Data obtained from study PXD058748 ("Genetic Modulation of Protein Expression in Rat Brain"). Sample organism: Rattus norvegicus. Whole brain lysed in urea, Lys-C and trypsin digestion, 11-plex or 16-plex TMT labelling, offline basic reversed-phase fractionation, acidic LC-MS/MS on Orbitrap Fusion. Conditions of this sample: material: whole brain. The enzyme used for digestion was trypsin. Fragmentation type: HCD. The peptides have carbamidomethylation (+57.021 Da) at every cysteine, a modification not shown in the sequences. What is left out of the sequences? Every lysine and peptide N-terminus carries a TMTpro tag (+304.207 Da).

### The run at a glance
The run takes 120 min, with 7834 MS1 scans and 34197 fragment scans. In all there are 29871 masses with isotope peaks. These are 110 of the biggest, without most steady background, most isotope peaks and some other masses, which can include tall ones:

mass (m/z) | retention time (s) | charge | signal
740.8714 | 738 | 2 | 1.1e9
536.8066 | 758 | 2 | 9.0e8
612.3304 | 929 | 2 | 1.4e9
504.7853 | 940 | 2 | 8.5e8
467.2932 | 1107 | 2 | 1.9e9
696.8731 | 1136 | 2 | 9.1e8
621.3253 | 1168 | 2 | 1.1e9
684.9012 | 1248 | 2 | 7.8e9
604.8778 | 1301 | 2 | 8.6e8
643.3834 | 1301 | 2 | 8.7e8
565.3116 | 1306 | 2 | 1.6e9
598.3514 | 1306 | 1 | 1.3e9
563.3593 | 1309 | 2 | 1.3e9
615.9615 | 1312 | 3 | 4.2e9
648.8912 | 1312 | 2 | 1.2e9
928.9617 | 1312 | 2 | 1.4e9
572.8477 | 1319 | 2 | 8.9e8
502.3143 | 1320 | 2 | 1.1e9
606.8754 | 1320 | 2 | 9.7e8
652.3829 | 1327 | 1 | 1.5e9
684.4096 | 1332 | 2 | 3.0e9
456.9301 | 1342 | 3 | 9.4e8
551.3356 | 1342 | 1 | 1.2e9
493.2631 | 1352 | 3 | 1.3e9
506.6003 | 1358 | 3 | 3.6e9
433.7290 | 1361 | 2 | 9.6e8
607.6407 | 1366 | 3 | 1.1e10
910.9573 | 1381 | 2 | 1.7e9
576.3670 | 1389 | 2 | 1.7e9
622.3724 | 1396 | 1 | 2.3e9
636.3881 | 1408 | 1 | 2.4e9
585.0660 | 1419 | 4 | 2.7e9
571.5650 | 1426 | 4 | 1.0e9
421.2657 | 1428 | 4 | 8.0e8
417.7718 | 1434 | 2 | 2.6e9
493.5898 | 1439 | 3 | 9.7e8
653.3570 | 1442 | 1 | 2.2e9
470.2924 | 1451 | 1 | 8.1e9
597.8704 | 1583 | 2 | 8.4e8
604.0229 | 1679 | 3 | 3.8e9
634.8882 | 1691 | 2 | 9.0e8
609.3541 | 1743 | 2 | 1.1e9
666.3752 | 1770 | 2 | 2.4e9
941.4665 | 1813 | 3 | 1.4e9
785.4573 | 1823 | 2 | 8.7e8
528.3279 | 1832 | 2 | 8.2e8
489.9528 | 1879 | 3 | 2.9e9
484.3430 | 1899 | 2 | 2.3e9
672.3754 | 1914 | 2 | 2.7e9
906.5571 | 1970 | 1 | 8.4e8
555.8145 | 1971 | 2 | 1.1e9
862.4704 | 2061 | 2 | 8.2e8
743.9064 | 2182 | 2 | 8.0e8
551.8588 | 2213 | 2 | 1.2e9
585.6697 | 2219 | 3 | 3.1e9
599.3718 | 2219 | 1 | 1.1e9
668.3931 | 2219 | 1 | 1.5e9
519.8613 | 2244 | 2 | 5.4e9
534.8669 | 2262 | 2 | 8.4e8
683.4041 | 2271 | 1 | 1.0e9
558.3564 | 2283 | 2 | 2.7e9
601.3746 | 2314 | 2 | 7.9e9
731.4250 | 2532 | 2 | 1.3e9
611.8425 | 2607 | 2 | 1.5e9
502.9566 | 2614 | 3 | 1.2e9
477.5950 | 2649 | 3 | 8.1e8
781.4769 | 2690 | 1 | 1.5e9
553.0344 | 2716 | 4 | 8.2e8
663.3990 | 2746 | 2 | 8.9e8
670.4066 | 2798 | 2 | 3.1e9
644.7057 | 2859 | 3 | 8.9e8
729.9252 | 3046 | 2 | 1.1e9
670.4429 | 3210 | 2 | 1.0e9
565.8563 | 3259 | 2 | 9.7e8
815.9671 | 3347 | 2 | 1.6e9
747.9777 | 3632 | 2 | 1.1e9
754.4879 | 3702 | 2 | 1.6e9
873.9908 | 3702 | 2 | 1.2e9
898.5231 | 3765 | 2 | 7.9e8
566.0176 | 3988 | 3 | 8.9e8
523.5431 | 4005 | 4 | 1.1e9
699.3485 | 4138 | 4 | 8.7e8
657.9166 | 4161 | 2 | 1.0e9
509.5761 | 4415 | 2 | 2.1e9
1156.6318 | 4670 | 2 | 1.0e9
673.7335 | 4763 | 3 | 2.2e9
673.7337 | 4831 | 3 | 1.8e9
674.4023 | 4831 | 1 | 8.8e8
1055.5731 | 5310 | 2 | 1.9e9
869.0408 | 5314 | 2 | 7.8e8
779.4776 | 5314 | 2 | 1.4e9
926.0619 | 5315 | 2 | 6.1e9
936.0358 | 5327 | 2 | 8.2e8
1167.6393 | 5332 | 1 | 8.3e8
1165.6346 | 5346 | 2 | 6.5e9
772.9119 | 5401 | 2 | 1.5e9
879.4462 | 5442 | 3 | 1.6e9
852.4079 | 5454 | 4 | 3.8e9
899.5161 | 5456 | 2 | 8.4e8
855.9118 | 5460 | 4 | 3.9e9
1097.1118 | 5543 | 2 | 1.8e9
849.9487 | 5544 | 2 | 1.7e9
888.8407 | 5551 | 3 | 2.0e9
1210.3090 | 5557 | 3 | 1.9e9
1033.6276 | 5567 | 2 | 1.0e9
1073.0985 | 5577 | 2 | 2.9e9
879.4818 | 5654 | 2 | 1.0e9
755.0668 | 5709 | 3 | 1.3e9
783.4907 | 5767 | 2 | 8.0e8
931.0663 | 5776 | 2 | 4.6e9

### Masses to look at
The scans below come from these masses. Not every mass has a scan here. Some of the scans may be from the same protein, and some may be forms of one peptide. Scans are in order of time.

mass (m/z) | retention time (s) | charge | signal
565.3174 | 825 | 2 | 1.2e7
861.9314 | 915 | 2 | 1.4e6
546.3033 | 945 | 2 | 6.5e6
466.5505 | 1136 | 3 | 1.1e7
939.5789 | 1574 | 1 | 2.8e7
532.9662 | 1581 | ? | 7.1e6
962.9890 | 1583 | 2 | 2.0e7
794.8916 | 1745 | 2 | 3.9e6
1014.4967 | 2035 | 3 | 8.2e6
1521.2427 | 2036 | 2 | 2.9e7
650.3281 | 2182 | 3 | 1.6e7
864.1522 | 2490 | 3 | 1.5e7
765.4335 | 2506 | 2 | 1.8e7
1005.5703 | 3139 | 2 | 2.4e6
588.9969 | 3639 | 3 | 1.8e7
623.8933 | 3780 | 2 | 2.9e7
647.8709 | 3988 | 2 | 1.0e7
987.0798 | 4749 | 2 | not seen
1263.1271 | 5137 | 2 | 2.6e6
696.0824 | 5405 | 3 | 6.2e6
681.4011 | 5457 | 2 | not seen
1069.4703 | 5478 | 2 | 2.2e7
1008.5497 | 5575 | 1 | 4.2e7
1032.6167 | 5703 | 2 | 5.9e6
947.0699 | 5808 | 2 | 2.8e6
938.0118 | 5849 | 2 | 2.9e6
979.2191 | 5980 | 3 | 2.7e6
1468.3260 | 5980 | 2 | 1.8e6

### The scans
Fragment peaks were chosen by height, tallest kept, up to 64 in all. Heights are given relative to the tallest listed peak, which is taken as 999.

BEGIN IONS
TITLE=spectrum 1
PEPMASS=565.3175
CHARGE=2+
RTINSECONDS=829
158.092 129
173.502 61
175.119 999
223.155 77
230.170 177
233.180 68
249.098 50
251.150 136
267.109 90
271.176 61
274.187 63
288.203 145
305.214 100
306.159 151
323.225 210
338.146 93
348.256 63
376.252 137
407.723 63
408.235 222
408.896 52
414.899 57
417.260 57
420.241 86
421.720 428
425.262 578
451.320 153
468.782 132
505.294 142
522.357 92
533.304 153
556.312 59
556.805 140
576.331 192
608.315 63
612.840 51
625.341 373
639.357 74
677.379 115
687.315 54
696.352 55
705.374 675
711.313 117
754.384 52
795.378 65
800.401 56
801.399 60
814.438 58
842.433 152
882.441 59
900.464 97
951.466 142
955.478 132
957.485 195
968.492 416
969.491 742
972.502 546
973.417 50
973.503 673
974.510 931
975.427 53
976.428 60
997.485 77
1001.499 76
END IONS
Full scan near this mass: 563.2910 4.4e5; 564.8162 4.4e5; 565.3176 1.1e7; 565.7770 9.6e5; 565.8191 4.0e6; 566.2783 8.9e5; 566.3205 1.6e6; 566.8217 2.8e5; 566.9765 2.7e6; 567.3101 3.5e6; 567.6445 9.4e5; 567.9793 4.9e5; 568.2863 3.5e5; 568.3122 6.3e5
Interpreted peaks: {"y1+": 175.119, "y2+": 288.203, "y3+": 425.262, "y5+": 625.341, "y6+": 754.384, "b1+": 376.252, "b2+": 505.294, "b3+": 576.331, "b4+": 705.374, "b5+": 842.433, "b5++": 421.720, "y1-NH3+": 158.092, "y2-NH3+": 271.176, "y3-NH3+": 408.235, "y5-NH3+": 608.315, "a1+": 348.256, "a4+": 677.379, "a5+": 814.438, "precursor-H2O++": 556.312, "precursor-NH3++": 556.805, "internal AEH": 338.146, "whole tag": 305.214}
Candidates:
- AEAEHLR 99%

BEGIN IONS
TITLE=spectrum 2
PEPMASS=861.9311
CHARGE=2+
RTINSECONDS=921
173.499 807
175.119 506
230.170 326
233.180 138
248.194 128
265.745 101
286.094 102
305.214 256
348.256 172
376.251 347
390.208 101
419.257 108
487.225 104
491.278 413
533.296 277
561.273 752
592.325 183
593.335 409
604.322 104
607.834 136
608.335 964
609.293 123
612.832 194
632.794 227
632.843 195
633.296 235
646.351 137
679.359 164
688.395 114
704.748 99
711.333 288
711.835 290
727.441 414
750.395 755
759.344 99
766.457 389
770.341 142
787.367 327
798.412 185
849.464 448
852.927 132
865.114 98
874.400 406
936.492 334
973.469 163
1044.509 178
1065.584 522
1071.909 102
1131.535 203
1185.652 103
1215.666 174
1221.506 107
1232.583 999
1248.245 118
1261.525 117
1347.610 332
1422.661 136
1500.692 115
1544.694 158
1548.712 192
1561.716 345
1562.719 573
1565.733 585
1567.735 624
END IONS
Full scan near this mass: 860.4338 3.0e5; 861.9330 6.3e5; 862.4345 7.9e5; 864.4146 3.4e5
Interpreted peaks: {"y1+": 175.119, "y3+": 390.208, "y5+": 561.273, "y7+": 787.367, "y8+": 874.400, "y9+": 973.469, "y10+": 1044.509, "y11+": 1131.535, "y12+": 1232.583, "y13+": 1347.610, "b1+": 376.251, "b2+": 491.278, "b3+": 592.325, "b4+": 679.359, "b5+": 750.395, "b6+": 849.464, "b7+": 936.492, "y4-NH3+": 487.225, "y7-NH3+": 770.341, "a1+": 348.256, "precursor-H2O++": 852.927, "whole tag": 305.214}
Candidates:
- ADTSAVSPEGNSQR 99%

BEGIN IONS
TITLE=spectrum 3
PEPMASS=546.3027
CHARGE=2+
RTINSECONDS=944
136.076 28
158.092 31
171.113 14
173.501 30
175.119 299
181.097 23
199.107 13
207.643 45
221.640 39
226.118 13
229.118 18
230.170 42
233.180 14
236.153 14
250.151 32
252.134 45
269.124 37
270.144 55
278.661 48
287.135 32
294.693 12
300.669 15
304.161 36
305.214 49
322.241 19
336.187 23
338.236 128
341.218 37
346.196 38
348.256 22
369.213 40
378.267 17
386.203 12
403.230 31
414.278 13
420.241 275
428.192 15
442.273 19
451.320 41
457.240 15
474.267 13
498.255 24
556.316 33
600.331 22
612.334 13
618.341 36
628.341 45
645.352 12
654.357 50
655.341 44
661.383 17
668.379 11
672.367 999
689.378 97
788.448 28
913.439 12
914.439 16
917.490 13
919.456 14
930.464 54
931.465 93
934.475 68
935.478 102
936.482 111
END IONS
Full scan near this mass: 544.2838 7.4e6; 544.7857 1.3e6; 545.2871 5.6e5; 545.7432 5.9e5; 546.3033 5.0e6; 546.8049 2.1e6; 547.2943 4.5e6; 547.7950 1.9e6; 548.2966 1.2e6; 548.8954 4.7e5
Interpreted peaks: {"y1+": 175.119, "y2+": 304.161, "y3+": 403.230, "y4+": 474.267, "y6+": 672.367, "b1+": 420.241, "b3+": 618.341, "b4+": 689.378, "b5+": 788.448, "b6+": 917.490, "y1-NH3+": 158.092, "y2-NH3+": 287.135, "y3-NH3+": 386.203, "y4-NH3+": 457.240, "y6-H2O+": 654.357, "y6-NH3+": 655.341, "b3-H2O+": 600.331, "a4+": 661.383, "internal AV": 171.113, "internal PT-H2O": 181.097, "internal PT": 199.107, "internal VE": 229.118, "internal PTA-H2O": 252.134, "internal PTA": 270.144, "internal PTAV": 369.213, "internal PTAVE": 498.255, "whole tag": 305.214}
Candidates:
- DPTAVER 99%

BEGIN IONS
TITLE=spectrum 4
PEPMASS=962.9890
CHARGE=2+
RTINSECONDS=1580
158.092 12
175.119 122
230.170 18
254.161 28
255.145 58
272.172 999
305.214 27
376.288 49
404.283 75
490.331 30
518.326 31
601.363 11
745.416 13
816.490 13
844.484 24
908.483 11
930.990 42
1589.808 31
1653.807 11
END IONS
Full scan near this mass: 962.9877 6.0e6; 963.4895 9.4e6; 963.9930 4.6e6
Interpreted peaks: {"y1+": 175.119, "y2+": 272.172, "b1+": 404.283, "b2+": 518.326, "b6+": 908.483, "b14+": 1653.807, "y1-NH3+": 158.092, "y2-H2O+": 254.161, "y2-NH3+": 255.145, "b3-CH4SO+": 601.363, "b5-CH4SO+": 745.416, "b6-CH4SO+": 844.484, "b14-CH4SO+": 1589.808, "a1+": 376.288, "a2+": 490.331, "precursor-CH4SO++": 930.990, "whole tag": 305.214}
Candidates:
- VNM(ox)SGVSSSNGVVDPR 90%

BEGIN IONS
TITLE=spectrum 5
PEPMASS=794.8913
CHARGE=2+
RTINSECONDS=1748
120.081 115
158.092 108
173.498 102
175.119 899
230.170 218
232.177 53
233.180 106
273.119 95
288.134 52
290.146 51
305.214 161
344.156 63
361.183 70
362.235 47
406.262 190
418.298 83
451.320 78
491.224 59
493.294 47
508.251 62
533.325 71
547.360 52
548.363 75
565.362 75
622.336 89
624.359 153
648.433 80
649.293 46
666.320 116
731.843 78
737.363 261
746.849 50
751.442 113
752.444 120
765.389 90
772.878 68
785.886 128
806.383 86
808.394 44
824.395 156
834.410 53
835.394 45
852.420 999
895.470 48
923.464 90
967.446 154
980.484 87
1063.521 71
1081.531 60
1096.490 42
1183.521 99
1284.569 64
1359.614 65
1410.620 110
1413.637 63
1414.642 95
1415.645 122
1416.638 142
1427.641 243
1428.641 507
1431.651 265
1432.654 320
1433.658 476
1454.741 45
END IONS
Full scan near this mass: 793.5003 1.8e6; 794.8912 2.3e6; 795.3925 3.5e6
Interpreted peaks: {"y1+": 175.119, "y2+": 290.146, "y3+": 361.183, "y4+": 508.251, "y6+": 666.320, "y7+": 765.389, "y8+": 852.420, "y9+": 967.446, "y10+": 1096.490, "y11+": 1183.521, "b1+": 406.262, "b2+": 493.294, "b3+": 622.336, "b4+": 737.363, "b5+": 824.395, "b6+": 923.464, "b7+": 980.484, "b8+": 1081.531, "y1-NH3+": 158.092, "y2-NH3+": 273.119, "y3-NH3+": 344.156, "y4-NH3+": 491.224, "y6-NH3+": 649.293, "y8-H2O+": 834.410, "y8-NH3+": 835.394, "b5-H2O+": 806.383, "b8-H2O+": 1063.521, "a6+": 895.470, "precursor-H2O++": 785.886, "Imm-F": 120.081, "whole tag": 305.214}
Candidates:
- TSEDSVGTFADR 99%

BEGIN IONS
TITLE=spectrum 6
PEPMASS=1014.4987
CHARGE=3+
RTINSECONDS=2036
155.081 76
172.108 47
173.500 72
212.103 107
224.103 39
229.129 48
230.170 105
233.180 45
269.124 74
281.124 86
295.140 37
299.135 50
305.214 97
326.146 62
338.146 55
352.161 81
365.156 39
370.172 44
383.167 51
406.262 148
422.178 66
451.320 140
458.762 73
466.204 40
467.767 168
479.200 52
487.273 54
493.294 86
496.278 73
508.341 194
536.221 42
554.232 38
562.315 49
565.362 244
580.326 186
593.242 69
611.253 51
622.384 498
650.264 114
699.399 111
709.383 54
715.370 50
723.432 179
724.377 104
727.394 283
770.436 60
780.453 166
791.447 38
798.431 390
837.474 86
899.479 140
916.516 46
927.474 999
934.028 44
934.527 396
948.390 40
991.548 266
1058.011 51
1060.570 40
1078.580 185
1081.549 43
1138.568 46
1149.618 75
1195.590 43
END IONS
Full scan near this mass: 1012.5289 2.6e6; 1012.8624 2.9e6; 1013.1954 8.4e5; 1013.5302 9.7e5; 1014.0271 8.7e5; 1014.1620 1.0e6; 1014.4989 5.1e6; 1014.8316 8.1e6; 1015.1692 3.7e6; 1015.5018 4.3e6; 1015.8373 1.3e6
Interpreted peaks: {"y1+": 451.320, "y2+": 508.341, "y3+": 565.362, "y4+": 622.384, "y5+": 723.432, "y6+": 780.453, "y7+": 837.474, "y8+": 934.527, "y8++": 467.767, "y9+": 991.548, "y9++": 496.278, "y10+": 1078.580, "y11+": 1149.618, "y15++": 724.377, "y26++": 1058.011, "b1+": 406.262, "b2+": 493.294, "b3+": 580.326, "b4+": 727.394, "b5+": 798.431, "b6+": 927.474, "b8+": 1081.549, "b9+": 1138.568, "b10+": 1195.590, "y8-H2O+": 916.516, "y8-H2O++": 458.762, "y9-H2O++": 487.273, "y10-H2O+": 1060.570, "y15-H2O++": 715.370, "b3-H2O+": 562.315, "b4-H2O+": 709.383, "a4+": 699.399, "a5+": 770.436, "a6+": 899.479, "internal PG": 155.081, "internal PGG": 212.103, "internal PGGG": 269.124, "internal PGGS": 299.135, "internal PGGGG": 326.146, "internal PGGSA": 370.172, "internal PGGGGG": 383.167, "whole tag": 305.214}
Candidates:
- TSSFAEPGGGGGGGGGGPGGSASGPGGTGGGK 99%

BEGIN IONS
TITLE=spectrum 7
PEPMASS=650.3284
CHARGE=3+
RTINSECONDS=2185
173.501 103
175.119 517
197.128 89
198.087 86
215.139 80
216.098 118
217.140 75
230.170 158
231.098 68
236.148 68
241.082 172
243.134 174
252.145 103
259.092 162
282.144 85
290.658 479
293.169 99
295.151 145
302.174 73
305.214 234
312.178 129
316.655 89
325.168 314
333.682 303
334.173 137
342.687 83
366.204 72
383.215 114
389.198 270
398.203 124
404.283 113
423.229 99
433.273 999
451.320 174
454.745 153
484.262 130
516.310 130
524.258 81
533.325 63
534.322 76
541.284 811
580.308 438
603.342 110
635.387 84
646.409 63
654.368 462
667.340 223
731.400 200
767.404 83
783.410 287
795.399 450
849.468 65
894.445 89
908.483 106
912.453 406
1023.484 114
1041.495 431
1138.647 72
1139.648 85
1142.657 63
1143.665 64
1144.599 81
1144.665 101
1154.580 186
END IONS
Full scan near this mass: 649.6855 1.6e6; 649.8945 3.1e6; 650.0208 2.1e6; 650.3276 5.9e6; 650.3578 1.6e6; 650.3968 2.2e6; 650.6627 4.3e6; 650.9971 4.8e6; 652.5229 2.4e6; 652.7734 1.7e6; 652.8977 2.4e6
Interpreted peaks: {"y1+": 175.119, "y2+": 312.178, "y3+": 383.215, "y4+": 484.262, "y5+": 541.284, "y6+": 654.368, "y7+": 783.410, "y8+": 912.453, "y9+": 1041.495, "y10+": 1154.580, "b1+": 433.273, "b2+": 580.308, "b3+": 667.340, "b4+": 795.399, "b5+": 908.483, "y2-NH3+": 295.151, "y5-NH3+": 524.258, "y8-H2O+": 894.445, "y9-H2O+": 1023.484, "b2-CH4SO+": 516.310, "b3-CH4SO+": 603.342, "b4-CH4SO+": 731.400, "a4+": 767.404, "internal SQ-H2O": 198.087, "internal LE-CO": 215.139, "internal SQ": 216.098, "internal EE-CO": 231.098, "internal EE-H2O": 241.082, "internal LE": 243.134, "internal EE": 259.092, "whole tag": 305.214}
Candidates:
- QM(ox)SQLEEELGTAHR 99%

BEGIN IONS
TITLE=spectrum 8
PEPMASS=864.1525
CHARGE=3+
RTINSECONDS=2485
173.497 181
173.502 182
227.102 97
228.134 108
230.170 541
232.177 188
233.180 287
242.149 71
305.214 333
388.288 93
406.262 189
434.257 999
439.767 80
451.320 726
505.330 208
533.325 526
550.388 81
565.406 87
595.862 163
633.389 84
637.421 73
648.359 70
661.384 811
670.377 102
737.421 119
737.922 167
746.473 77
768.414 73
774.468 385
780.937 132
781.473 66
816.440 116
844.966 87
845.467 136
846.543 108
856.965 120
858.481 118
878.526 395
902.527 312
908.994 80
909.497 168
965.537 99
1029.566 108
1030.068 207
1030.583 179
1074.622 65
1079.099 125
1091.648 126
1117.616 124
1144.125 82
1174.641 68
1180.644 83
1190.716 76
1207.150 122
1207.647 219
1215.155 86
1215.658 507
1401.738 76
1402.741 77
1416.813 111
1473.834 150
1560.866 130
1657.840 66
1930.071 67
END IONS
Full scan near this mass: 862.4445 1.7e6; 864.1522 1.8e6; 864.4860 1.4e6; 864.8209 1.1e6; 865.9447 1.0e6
Interpreted peaks: {"y1+": 451.320, "y2+": 550.388, "y3+": 637.421, "y5+": 781.473, "y6+": 878.526, "y6++": 439.767, "y8+": 1091.648, "y9+": 1190.716, "y9++": 595.862, "y11+": 1416.813, "y12+": 1473.834, "y12++": 737.421, "y13+": 1560.866, "y13++": 780.937, "y14++": 844.966, "y15++": 908.994, "y16+": 1930.071, "y16++": 965.537, "y17++": 1029.566, "y18++": 1079.099, "b1+": 434.257, "b2+": 533.325, "b3+": 661.384, "b4+": 774.468, "b5+": 902.527, "b6+": 1030.583, "b7+": 1117.616, "b8+": 1174.641, "b13++": 856.965, "y8-NH3+": 1074.622, "a1+": 406.262, "a2+": 505.330, "a3+": 633.389, "a4+": 746.473, "precursor-NH3+++": 858.481, "internal PE": 227.102, "internal VQ": 228.134, "internal QL": 242.149, "whole tag": 305.214, "y12++ M+1": 737.922, "y14++ M+1": 845.467, "y15++ M+1": 909.497, "y17++ M+1": 1030.068}
Candidates:
- EVQLQQSGPEVGRPGSSVK 99%

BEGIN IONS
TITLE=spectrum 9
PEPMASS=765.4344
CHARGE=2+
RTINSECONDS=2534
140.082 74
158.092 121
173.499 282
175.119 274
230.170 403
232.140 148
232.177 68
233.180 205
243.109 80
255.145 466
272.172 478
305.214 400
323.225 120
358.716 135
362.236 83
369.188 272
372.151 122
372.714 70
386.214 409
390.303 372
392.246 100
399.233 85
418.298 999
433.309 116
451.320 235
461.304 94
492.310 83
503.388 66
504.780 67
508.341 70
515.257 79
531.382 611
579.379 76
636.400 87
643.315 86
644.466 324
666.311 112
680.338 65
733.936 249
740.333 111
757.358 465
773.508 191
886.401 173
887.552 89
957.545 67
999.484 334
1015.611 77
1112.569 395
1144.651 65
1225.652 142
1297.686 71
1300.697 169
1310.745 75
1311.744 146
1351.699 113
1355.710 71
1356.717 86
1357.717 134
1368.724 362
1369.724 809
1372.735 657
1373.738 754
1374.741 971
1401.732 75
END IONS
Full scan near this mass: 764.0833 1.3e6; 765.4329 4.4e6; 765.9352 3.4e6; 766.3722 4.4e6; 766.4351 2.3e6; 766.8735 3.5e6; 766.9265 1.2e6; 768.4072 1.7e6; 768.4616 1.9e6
Interpreted peaks: {"y1+": 175.119, "y2+": 272.172, "y3+": 386.214, "y4+": 515.257, "y5+": 643.315, "y6+": 757.358, "y7+": 886.401, "y8+": 999.484, "y9+": 1112.569, "b1+": 418.298, "b2+": 531.382, "b3+": 644.466, "b4+": 773.508, "b5+": 887.552, "b6+": 1015.611, "b7+": 1144.651, "y1-NH3+": 158.092, "y2-NH3+": 255.145, "y3-NH3+": 369.188, "y6-NH3+": 740.333, "a1+": 390.303, "a2+": 503.388, "internal NQ": 243.109, "internal ENQ": 372.151, "whole tag": 305.214}
Candidates:
- LIIENQENPR 99%

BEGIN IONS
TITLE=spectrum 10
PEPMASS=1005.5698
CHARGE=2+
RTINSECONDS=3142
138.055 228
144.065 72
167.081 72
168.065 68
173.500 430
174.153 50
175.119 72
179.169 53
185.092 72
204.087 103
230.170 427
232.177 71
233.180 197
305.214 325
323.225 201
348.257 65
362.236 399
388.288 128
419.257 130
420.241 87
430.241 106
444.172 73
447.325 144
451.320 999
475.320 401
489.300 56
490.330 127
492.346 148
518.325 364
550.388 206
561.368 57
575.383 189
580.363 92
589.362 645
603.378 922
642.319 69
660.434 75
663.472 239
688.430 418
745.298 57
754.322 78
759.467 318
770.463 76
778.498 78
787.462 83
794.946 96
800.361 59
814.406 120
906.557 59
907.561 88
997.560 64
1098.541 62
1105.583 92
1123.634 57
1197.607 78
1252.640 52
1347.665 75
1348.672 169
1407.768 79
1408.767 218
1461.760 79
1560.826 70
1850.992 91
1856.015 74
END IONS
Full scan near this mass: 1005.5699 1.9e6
Interpreted peaks: {"y1+": 451.320, "y2+": 550.388, "y3+": 663.472, "y4+": 778.498, "y5+": 906.557, "y10+": 1407.768, "b1+": 362.236, "b2+": 475.320, "b3+": 603.378, "b5+": 787.462, "b10+": 1347.665, "a2+": 447.325, "a3+": 575.383, "a5+": 759.467, "whole tag": 305.214}
Candidates:
- GLQPSTTDQDLVK 99%

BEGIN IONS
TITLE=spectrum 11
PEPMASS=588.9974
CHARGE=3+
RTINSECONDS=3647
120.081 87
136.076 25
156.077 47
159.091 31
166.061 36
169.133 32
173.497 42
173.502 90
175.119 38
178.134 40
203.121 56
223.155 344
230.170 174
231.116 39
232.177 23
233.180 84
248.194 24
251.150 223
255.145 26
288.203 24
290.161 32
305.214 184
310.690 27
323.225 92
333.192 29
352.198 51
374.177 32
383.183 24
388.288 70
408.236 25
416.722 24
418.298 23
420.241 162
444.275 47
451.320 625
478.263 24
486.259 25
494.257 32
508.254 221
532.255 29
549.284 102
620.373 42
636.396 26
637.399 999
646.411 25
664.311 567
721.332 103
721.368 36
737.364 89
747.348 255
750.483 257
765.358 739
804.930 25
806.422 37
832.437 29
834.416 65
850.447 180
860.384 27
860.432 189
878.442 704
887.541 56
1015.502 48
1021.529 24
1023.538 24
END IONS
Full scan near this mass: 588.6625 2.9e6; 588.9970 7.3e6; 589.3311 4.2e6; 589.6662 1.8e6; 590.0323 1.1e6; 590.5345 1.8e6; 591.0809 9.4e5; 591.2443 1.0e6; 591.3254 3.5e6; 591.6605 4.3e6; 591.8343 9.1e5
Interpreted peaks: {"y1+": 451.320, "y2+": 637.399, "y3+": 750.483, "y4+": 887.541, "y4++": 444.275, "b1+": 420.241, "b2+": 549.284, "b3+": 664.311, "b4+": 765.358, "b5+": 878.442, "b6+": 1015.502, "b6++": 508.254, "y2-NH3+": 620.373, "y2-NH3++": 310.690, "b4-H2O+": 747.348, "b5-H2O+": 860.432, "a4+": 737.364, "a5+": 850.447, "internal IH-CO": 223.155, "internal IH": 251.150, "internal TIH": 352.198, "Imm-W": 159.091, "whole tag": 305.214}
Candidates:
- DEDTIHIWK 99%

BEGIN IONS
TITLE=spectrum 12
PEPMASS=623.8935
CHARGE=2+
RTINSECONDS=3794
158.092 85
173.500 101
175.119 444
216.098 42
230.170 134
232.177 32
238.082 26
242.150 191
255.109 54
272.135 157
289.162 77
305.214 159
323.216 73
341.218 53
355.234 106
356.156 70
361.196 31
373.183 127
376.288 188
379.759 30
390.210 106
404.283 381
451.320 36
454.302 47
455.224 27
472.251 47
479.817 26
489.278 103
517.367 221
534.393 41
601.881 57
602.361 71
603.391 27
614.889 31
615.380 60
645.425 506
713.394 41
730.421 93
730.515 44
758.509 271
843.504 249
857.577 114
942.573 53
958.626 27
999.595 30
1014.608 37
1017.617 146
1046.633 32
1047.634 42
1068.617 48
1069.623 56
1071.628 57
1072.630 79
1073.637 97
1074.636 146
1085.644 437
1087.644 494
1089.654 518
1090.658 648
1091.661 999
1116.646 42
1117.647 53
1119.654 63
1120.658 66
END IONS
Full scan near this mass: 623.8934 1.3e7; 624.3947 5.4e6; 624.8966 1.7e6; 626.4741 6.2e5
Interpreted peaks: {"y1+": 175.119, "y2+": 289.162, "y3+": 390.210, "y4+": 489.278, "y5+": 602.361, "y6+": 730.421, "y7+": 843.504, "b1+": 404.283, "b2+": 517.367, "b3+": 645.425, "b4+": 758.509, "b5+": 857.577, "b6+": 958.626, "y1-NH3+": 158.092, "y2-NH3+": 272.135, "y3-NH3+": 373.183, "y4-NH3+": 472.251, "y6-NH3+": 713.394, "a1+": 376.288, "a4+": 730.515, "precursor-H2O++": 614.889, "precursor-NH3++": 615.380, "internal QIV": 341.218, "internal LQI": 355.234, "internal LQIV": 454.302, "whole tag": 305.214}
Candidates:
- VLQIVTNR 99%

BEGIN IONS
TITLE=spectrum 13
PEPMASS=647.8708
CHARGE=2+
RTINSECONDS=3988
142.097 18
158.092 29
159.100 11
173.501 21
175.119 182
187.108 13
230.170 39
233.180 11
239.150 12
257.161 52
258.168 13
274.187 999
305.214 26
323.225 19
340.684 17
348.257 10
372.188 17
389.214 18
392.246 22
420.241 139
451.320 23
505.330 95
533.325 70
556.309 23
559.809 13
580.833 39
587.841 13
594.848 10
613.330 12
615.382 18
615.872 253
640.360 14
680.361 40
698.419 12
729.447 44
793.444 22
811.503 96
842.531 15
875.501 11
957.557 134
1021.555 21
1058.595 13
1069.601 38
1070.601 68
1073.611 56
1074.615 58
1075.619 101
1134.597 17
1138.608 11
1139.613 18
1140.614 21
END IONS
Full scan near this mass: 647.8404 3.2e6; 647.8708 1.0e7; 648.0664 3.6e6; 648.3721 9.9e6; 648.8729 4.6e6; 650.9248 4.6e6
Interpreted peaks: {"y1+": 175.119, "y2+": 274.187, "y3+": 389.214, "y5+": 615.382, "y7+": 875.501, "b1+": 420.241, "b2+": 533.325, "b3+": 680.361, "b4+": 793.444, "b6+": 1021.555, "y1-NH3+": 158.092, "y2-NH3+": 257.161, "y3-NH3+": 372.188, "y6-CH4SO+": 698.419, "y7-CH4SO+": 811.503, "b4-CH4SO+": 729.447, "b5-CH4SO+": 842.531, "b6-CH4SO+": 957.557, "a1+": 392.246, "a2+": 505.330, "precursor-CH4SO++": 615.872, "whole tag": 305.214}
Candidates:
- DIM(ox)LIDVR 99%

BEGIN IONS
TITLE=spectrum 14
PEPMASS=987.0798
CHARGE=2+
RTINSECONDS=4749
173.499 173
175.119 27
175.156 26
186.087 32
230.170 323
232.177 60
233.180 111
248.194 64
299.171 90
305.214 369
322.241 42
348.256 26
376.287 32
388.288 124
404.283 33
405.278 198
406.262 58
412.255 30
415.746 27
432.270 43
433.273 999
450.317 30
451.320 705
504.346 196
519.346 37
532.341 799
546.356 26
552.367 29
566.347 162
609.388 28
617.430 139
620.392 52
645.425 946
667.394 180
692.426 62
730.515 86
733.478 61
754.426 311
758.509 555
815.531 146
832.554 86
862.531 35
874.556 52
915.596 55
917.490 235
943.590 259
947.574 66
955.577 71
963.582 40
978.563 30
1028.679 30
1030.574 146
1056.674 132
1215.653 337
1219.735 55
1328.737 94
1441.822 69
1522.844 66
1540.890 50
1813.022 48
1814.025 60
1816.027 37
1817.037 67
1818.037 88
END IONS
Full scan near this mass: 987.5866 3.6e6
Interpreted peaks: {"y1+": 451.320, "y2+": 566.347, "y3+": 667.394, "y4+": 754.426, "y5+": 917.490, "y6+": 1030.574, "y8+": 1215.653, "y9+": 1328.737, "y10+": 1441.822, "y11+": 1540.890, "b1+": 433.273, "b2+": 532.341, "b3+": 645.425, "b4+": 758.509, "b5+": 815.531, "b6+": 943.590, "b7+": 1056.674, "b8+": 1219.735, "b11+": 1522.844, "a1+": 405.278, "a2+": 504.346, "a3+": 617.430, "a4+": 730.515, "a6+": 915.596, "a7+": 1028.679, "precursor-NH3++": 978.563, "internal GQ": 186.087, "internal IGQ": 299.171, "internal LIGQ": 412.255, "whole tag": 305.214}
Candidates:
- QVLIGQLYSTDK 99%

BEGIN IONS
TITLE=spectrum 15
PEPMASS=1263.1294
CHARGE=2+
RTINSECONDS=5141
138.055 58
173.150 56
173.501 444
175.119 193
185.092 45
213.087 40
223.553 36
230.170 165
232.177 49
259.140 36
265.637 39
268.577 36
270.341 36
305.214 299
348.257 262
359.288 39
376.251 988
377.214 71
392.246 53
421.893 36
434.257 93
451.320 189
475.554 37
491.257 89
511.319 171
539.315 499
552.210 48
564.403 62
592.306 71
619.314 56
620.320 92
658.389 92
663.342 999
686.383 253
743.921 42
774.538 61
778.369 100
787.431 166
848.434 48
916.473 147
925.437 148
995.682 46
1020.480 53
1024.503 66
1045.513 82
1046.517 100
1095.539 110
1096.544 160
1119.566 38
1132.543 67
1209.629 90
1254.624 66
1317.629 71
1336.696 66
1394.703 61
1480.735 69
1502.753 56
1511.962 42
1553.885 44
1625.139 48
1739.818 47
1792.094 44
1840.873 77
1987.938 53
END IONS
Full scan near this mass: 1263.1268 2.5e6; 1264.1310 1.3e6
Interpreted peaks: {"y1+": 175.119, "y3+": 377.214, "y4+": 491.257, "y5+": 592.306, "y6+": 663.342, "y7+": 778.369, "y8+": 925.437, "y9+": 1024.503, "y10+": 1095.539, "y12+": 1336.696, "y14+": 1480.735, "b1+": 376.251, "b2+": 539.315, "b3+": 686.383, "b4+": 787.431, "b5+": 916.473, "b6+": 1045.513, "b7+": 1132.543, "b9+": 1317.629, "y2-NH3+": 259.140, "a1+": 348.257, "a2+": 511.319, "a3+": 658.389, "precursor-NH3++": 1254.624, "whole tag": 305.214, "b6+ M+1": 1046.517}
Candidates:
- AYFTEESGQIAVFDATNTTR 99%

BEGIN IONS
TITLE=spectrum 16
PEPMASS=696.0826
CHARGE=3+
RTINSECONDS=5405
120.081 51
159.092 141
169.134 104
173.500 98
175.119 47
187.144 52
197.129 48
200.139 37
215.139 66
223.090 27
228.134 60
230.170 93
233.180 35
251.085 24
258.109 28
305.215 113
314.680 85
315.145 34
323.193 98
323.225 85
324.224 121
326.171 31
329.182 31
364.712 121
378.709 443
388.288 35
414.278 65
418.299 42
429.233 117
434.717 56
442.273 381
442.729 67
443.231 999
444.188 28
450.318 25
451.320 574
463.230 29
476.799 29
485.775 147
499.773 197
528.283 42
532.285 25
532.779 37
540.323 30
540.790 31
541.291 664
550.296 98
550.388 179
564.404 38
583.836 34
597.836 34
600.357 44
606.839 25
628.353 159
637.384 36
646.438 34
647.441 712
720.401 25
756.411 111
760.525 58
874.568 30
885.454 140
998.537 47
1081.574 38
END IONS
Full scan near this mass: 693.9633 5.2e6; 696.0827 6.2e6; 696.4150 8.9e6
Interpreted peaks: {"y1+": 451.320, "y2+": 550.388, "y3+": 647.441, "y3++": 324.224, "y4+": 760.525, "y5+": 874.568, "b1+": 442.273, "b2+": 628.353, "b2++": 314.680, "b3+": 756.411, "b3++": 378.709, "b4+": 885.454, "b4++": 443.231, "b5+": 998.537, "b5++": 499.773, "b6++": 550.296, "b7++": 606.839, "b9++": 720.401, "b4-NH3++": 434.717, "b6-H2O+": 1081.574, "b6-H2O++": 541.291, "b7-H2O++": 597.836, "a1+": 414.278, "a2+": 600.357, "internal PV-CO": 169.134, "internal IT-CO": 187.144, "internal PV": 197.129, "internal LN-CO": 200.139, "internal IT": 215.139, "internal LN": 228.134, "internal QE": 258.109, "internal WQ": 315.145, "internal TLN": 329.182, "internal WQE": 444.188, "Imm-W": 159.092, "whole tag": 305.215}
Candidates:
- HWQEITLNLPVK 99%

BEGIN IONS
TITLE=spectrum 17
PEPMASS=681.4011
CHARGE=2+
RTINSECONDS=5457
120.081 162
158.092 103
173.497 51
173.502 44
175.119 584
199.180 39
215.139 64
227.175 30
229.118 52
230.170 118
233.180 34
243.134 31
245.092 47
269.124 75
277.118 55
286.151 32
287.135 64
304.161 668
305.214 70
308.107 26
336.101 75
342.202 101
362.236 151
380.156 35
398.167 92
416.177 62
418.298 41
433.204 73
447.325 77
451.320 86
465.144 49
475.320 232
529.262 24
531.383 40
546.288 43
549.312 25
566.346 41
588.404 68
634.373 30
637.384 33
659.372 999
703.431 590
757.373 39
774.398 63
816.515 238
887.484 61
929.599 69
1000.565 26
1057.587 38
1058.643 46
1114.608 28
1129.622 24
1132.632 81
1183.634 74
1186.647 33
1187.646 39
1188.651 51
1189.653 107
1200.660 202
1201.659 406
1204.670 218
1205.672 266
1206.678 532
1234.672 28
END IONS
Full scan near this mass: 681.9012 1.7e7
Interpreted peaks: {"y1+": 175.119, "y2+": 304.161, "y3+": 433.204, "y4+": 546.288, "y5+": 659.372, "y6+": 774.398, "y7+": 887.484, "y8+": 1000.565, "b1+": 362.236, "b2+": 475.320, "b3+": 588.404, "b4+": 703.431, "b5+": 816.515, "b6+": 929.599, "b7+": 1058.643, "y1-NH3+": 158.092, "y2-H2O+": 286.151, "y2-NH3+": 287.135, "y3-NH3+": 416.177, "y4-NH3+": 529.262, "y6-NH3+": 757.373, "a2+": 447.325, "internal II-CO": 199.180, "internal IE-CO": 215.139, "internal II": 227.175, "internal ID": 229.118, "internal IE": 243.134, "internal IID": 342.202, "whole tag": 305.214}
Candidates:
- GIIDLIEER 99%

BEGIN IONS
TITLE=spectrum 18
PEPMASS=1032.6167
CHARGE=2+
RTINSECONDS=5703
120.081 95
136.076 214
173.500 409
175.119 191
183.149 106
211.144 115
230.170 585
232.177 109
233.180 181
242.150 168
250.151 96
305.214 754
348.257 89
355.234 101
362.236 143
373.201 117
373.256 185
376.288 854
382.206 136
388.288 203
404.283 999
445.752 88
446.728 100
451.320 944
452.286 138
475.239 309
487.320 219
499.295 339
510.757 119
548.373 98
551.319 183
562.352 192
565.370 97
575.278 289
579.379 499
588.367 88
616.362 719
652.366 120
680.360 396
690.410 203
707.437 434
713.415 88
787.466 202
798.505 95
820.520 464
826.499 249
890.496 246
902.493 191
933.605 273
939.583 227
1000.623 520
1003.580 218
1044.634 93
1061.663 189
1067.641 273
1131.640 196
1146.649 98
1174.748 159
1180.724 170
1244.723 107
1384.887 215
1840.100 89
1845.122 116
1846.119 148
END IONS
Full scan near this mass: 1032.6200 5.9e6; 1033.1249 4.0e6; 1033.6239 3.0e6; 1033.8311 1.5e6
Interpreted peaks: {"y1+": 451.320, "y2+": 579.379, "y3+": 707.437, "y4+": 820.520, "y5+": 933.605, "y6+": 1061.663, "y7+": 1174.748, "y9+": 1384.887, "b1+": 404.283, "b2+": 551.319, "b3+": 680.360, "b5+": 890.496, "b6+": 1003.580, "b7+": 1131.640, "b8+": 1244.723, "y2-NH3+": 562.352, "y3-NH3+": 690.410, "y6-NH3+": 1044.634, "b2-CH4SO+": 487.320, "b3-CH4SO+": 616.362, "b4-CH4SO+": 713.415, "b5-CH4SO+": 826.499, "b6-CH4SO+": 939.583, "b7-CH4SO+": 1067.641, "b8-CH4SO+": 1180.724, "a1+": 376.288, "a3+": 652.366, "precursor-CH4SO++": 1000.623, "internal PI-CO": 183.149, "internal PI": 211.144, "internal LQ": 242.150, "internal ILQ": 355.234, "internal PILQ": 452.286, "internal PILQI": 565.370, "whole tag": 305.214}
Candidates:
- VM(ox)EPILQILQQK 90%

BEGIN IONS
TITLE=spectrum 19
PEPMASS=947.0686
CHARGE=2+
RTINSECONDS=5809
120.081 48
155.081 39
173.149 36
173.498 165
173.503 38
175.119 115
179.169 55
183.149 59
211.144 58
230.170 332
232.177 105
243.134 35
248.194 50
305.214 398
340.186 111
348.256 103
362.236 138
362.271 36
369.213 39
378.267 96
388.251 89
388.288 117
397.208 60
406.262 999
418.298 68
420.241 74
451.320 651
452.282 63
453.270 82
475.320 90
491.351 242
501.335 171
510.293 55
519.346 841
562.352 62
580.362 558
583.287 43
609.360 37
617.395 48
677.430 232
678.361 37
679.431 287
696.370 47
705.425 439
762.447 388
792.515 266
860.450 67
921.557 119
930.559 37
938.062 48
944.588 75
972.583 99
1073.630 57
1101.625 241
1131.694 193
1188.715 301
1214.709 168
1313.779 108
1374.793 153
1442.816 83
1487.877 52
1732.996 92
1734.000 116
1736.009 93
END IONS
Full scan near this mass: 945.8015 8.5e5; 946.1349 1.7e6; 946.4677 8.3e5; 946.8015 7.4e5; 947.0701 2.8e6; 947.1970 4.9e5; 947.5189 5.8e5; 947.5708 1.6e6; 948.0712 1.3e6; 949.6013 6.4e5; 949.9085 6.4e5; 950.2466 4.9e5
Interpreted peaks: {"y1+": 451.320, "y2+": 580.362, "y3+": 679.431, "y4+": 792.515, "y5+": 921.557, "y7+": 1131.694, "y8+": 1188.715, "y9+": 1374.793, "y10+": 1487.877, "b1+": 406.262, "b2+": 519.346, "b3+": 705.425, "b4+": 762.447, "b6+": 972.583, "b7+": 1101.625, "b8+": 1214.709, "b9+": 1313.779, "b10+": 1442.816, "y2-H2O+": 562.352, "b2-H2O+": 501.335, "a1+": 378.267, "a2+": 491.351, "a3+": 677.430, "a6+": 944.588, "a7+": 1073.630, "precursor-H2O++": 938.062, "internal GP": 155.081, "internal PL-CO": 183.149, "internal PL": 211.144, "internal LE": 243.134, "internal PLE": 340.186, "internal GPLE": 397.208, "internal PLEL": 453.270, "whole tag": 305.214}
Candidates:
- TIWGPLELVEK 99%

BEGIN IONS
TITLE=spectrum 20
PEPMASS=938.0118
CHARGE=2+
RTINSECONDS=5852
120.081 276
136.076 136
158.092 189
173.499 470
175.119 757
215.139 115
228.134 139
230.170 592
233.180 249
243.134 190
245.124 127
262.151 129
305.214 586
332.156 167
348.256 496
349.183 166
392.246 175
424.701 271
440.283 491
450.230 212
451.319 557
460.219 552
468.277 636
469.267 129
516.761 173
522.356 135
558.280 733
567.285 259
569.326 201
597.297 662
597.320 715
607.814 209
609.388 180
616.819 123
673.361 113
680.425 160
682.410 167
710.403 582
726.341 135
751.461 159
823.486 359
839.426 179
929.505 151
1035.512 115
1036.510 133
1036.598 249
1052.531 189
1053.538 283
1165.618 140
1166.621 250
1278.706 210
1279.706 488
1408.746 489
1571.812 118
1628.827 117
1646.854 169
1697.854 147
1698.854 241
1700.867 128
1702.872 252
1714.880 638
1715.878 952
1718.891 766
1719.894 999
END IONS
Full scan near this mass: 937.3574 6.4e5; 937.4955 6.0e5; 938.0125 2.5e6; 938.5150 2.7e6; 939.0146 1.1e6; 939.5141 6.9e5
Interpreted peaks: {"y1+": 175.119, "y2+": 262.151, "y3+": 349.183, "y4+": 450.230, "y5+": 597.297, "y6+": 726.341, "y7+": 839.426, "y9+": 1052.531, "y10+": 1165.618, "b1+": 468.277, "b2+": 597.320, "b3+": 710.403, "b4+": 823.486, "b6+": 1036.598, "y1-NH3+": 158.092, "y2-NH3+": 245.124, "y3-NH3+": 332.156, "y9-NH3+": 1035.512, "a1+": 440.283, "a2+": 569.326, "a3+": 682.410, "precursor-NH3++": 929.505, "Imm-F": 120.081, "Imm-Y": 136.076, "whole tag": 305.214, "y9-NH3+ M+1": 1036.510}
Candidates:
- YELLNVLEFTSSR 99%

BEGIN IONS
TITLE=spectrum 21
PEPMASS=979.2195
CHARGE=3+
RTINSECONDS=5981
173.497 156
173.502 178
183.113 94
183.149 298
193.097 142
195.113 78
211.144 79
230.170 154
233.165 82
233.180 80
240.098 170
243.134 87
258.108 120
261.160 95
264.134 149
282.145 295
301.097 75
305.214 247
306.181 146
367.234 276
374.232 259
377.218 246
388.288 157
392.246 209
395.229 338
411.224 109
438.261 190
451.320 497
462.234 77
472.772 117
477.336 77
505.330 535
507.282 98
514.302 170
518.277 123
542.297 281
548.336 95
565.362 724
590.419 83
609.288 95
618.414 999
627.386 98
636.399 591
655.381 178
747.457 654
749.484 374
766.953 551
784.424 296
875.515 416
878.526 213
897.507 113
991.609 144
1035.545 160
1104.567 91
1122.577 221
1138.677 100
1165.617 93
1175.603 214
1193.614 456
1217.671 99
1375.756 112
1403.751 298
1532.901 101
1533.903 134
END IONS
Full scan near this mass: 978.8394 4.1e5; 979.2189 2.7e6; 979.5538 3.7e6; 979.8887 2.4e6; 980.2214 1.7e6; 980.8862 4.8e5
Interpreted peaks: {"y1+": 451.320, "y2+": 565.362, "y3+": 636.399, "y4+": 749.484, "y5+": 878.526, "y6+": 991.609, "y7+": 1138.677, "y11+": 1532.901, "y11++": 766.953, "b1+": 392.246, "b2+": 505.330, "b3+": 618.414, "b4+": 747.457, "b5+": 875.515, "b6+": 1035.545, "b7+": 1122.577, "b8+": 1193.614, "b10+": 1403.751, "y2-NH3+": 548.336, "b7-H2O+": 1104.567, "b8-H2O+": 1175.603, "a2+": 477.336, "a3+": 590.419, "a8+": 1165.617, "a10+": 1375.756, "internal PL-CO": 183.149, "internal PP": 195.113, "internal PL": 211.144, "internal IF-CO": 233.165, "internal EQ-H2O": 240.098, "internal IE": 243.134, "internal EQ": 258.108, "internal IF": 261.160, "internal PPS-H2O": 264.134, "internal PPS": 282.145, "internal LPPS": 395.229, "internal PPSIF": 542.297, "internal PPSIFL": 655.381, "whole tag": 305.214, "y11+ M+1": 1533.903}
Candidates:
- SLIEQCSAPLPPSIFLELANK 99%

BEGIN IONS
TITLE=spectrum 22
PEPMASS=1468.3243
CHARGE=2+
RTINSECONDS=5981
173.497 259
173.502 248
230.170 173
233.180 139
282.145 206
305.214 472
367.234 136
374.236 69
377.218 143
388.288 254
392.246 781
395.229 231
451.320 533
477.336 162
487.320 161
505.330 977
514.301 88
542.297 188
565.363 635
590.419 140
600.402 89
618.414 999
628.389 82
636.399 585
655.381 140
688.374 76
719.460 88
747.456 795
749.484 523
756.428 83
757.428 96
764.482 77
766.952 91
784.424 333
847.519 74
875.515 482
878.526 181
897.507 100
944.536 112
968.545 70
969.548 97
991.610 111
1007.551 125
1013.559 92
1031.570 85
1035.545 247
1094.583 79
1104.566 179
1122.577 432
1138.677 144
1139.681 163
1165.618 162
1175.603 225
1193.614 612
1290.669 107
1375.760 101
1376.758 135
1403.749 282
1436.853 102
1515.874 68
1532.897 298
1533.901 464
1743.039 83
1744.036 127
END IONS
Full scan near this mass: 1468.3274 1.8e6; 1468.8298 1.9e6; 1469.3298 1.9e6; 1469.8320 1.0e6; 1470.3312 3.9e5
The same neutral mass as scan 21, at another charge and at about the same time. The peaks in common include that scan's y2+, y3+, y4+, y5+, y6+, y7+, y11+ and y11++.
Interpreted peaks: {"y1+": 451.320, "y2+": 565.363, "y3+": 636.399, "y4+": 749.484, "y5+": 878.526, "y6+": 991.610, "y7+": 1138.677, "y11+": 1532.897, "y11++": 766.952, "y13+": 1743.039, "b1+": 392.246, "b2+": 505.330, "b3+": 618.414, "b4+": 747.456, "b5+": 875.515, "b6+": 1035.545, "b7+": 1122.577, "b8+": 1193.614, "b9+": 1290.669, "b10+": 1403.749, "y11-NH3+": 1515.874, "b2-H2O+": 487.320, "b3-H2O+": 600.402, "b7-H2O+": 1104.566, "b8-H2O+": 1175.603, "a2+": 477.336, "a3+": 590.419, "a4+": 719.460, "a5+": 847.519, "a6+": 1007.551, "a7+": 1094.583, "a8+": 1165.618, "a10+": 1375.760, "internal PPS": 282.145, "internal LPPS": 395.229, "internal PPSIF": 542.297, "internal PPSIFL": 655.381, "whole tag": 305.214, "y7+ M+1": 1139.681, "a10+ M+1": 1376.758, "y11+ M+1": 1533.901, "y13+ M+1": 1744.036}
Candidates:
- SLIEQCSAPLPPSIFLELANK 99%

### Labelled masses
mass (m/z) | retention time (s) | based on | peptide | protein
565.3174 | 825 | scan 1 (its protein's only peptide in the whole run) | AEAEHLR | Homer3 (rests on one peptide)
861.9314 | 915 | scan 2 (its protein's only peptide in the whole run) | ADTSAVSPEGNSQR | Samd9 (rests on one peptide)
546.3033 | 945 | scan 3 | DPTAVER | Rufy2
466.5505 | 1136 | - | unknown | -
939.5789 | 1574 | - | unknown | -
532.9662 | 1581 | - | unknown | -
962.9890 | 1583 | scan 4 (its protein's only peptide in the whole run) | VNM(ox)SGVSSSNGVVDPR | Ube2v1l1 (rests on one peptide)
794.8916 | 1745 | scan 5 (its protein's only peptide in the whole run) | TSEDSVGTFADR | Shroom2 (rests on one peptide)
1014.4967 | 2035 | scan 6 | TSSFAEPGGGGGGGGGGPGGSASGPGGTGGGK | Gsk3a
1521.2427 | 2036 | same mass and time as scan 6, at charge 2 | TSSFAEPGGGGGGGGGGPGGSASGPGGTGGGK | Gsk3a
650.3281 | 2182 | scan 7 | QM(ox)SQLEEELGTAHR | Ppfia3
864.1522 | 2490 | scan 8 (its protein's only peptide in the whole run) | EVQLQQSGPEVGRPGSSVK | RCG64225 (A6KDI5) (rests on one peptide)
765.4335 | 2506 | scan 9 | LIIENQENPR | Lyrm4
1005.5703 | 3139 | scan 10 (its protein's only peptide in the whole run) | GLQPSTTDQDLVK | Rbms2 (rests on one peptide)
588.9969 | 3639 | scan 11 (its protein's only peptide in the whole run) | DEDTIHIWK | Plxnb2 (rests on one peptide)
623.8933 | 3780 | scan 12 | VLQIVTNR | Ap2a1
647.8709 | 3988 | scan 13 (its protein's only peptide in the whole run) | DIM(ox)LIDVR | Tstd3 (rests on one peptide)
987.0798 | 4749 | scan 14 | QVLIGQLYSTDK | Lyrm4
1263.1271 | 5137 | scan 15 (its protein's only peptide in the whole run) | AYFTEESGQIAVFDATNTTR | Pfkfb2 (rests on one peptide)
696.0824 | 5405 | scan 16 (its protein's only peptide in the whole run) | HWQEITLNLPVK | Alg6 (rests on one peptide)
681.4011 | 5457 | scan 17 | GIIDLIEER | Gfm1
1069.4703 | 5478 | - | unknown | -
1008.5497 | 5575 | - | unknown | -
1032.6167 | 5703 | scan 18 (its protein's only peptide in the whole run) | VM(ox)EPILQILQQK | Pi4ka (rests on one peptide)
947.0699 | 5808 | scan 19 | TIWGPLELVEK | Rufy2
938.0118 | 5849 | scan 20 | YELLNVLEFTSSR | Atp8a1
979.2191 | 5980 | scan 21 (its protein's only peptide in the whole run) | SLIEQCSAPLPPSIFLELANK | Fdps (rests on one peptide)
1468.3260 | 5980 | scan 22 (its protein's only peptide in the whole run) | SLIEQCSAPLPPSIFLELANK | Fdps (rests on one peptide)

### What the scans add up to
- Scans 3 and 19: 2 peptides of RUN and FYVE domain containing 2 (Rufy2, A0A0G2K4D6). These scans cover residues 136-142 and 201-211 of its 723 residues.
- Scans 9 and 14: 2 peptides of LYR motif containing 4 (Lyrm4, D3ZYM7). These scans cover residues 69-90 of its 91 residues.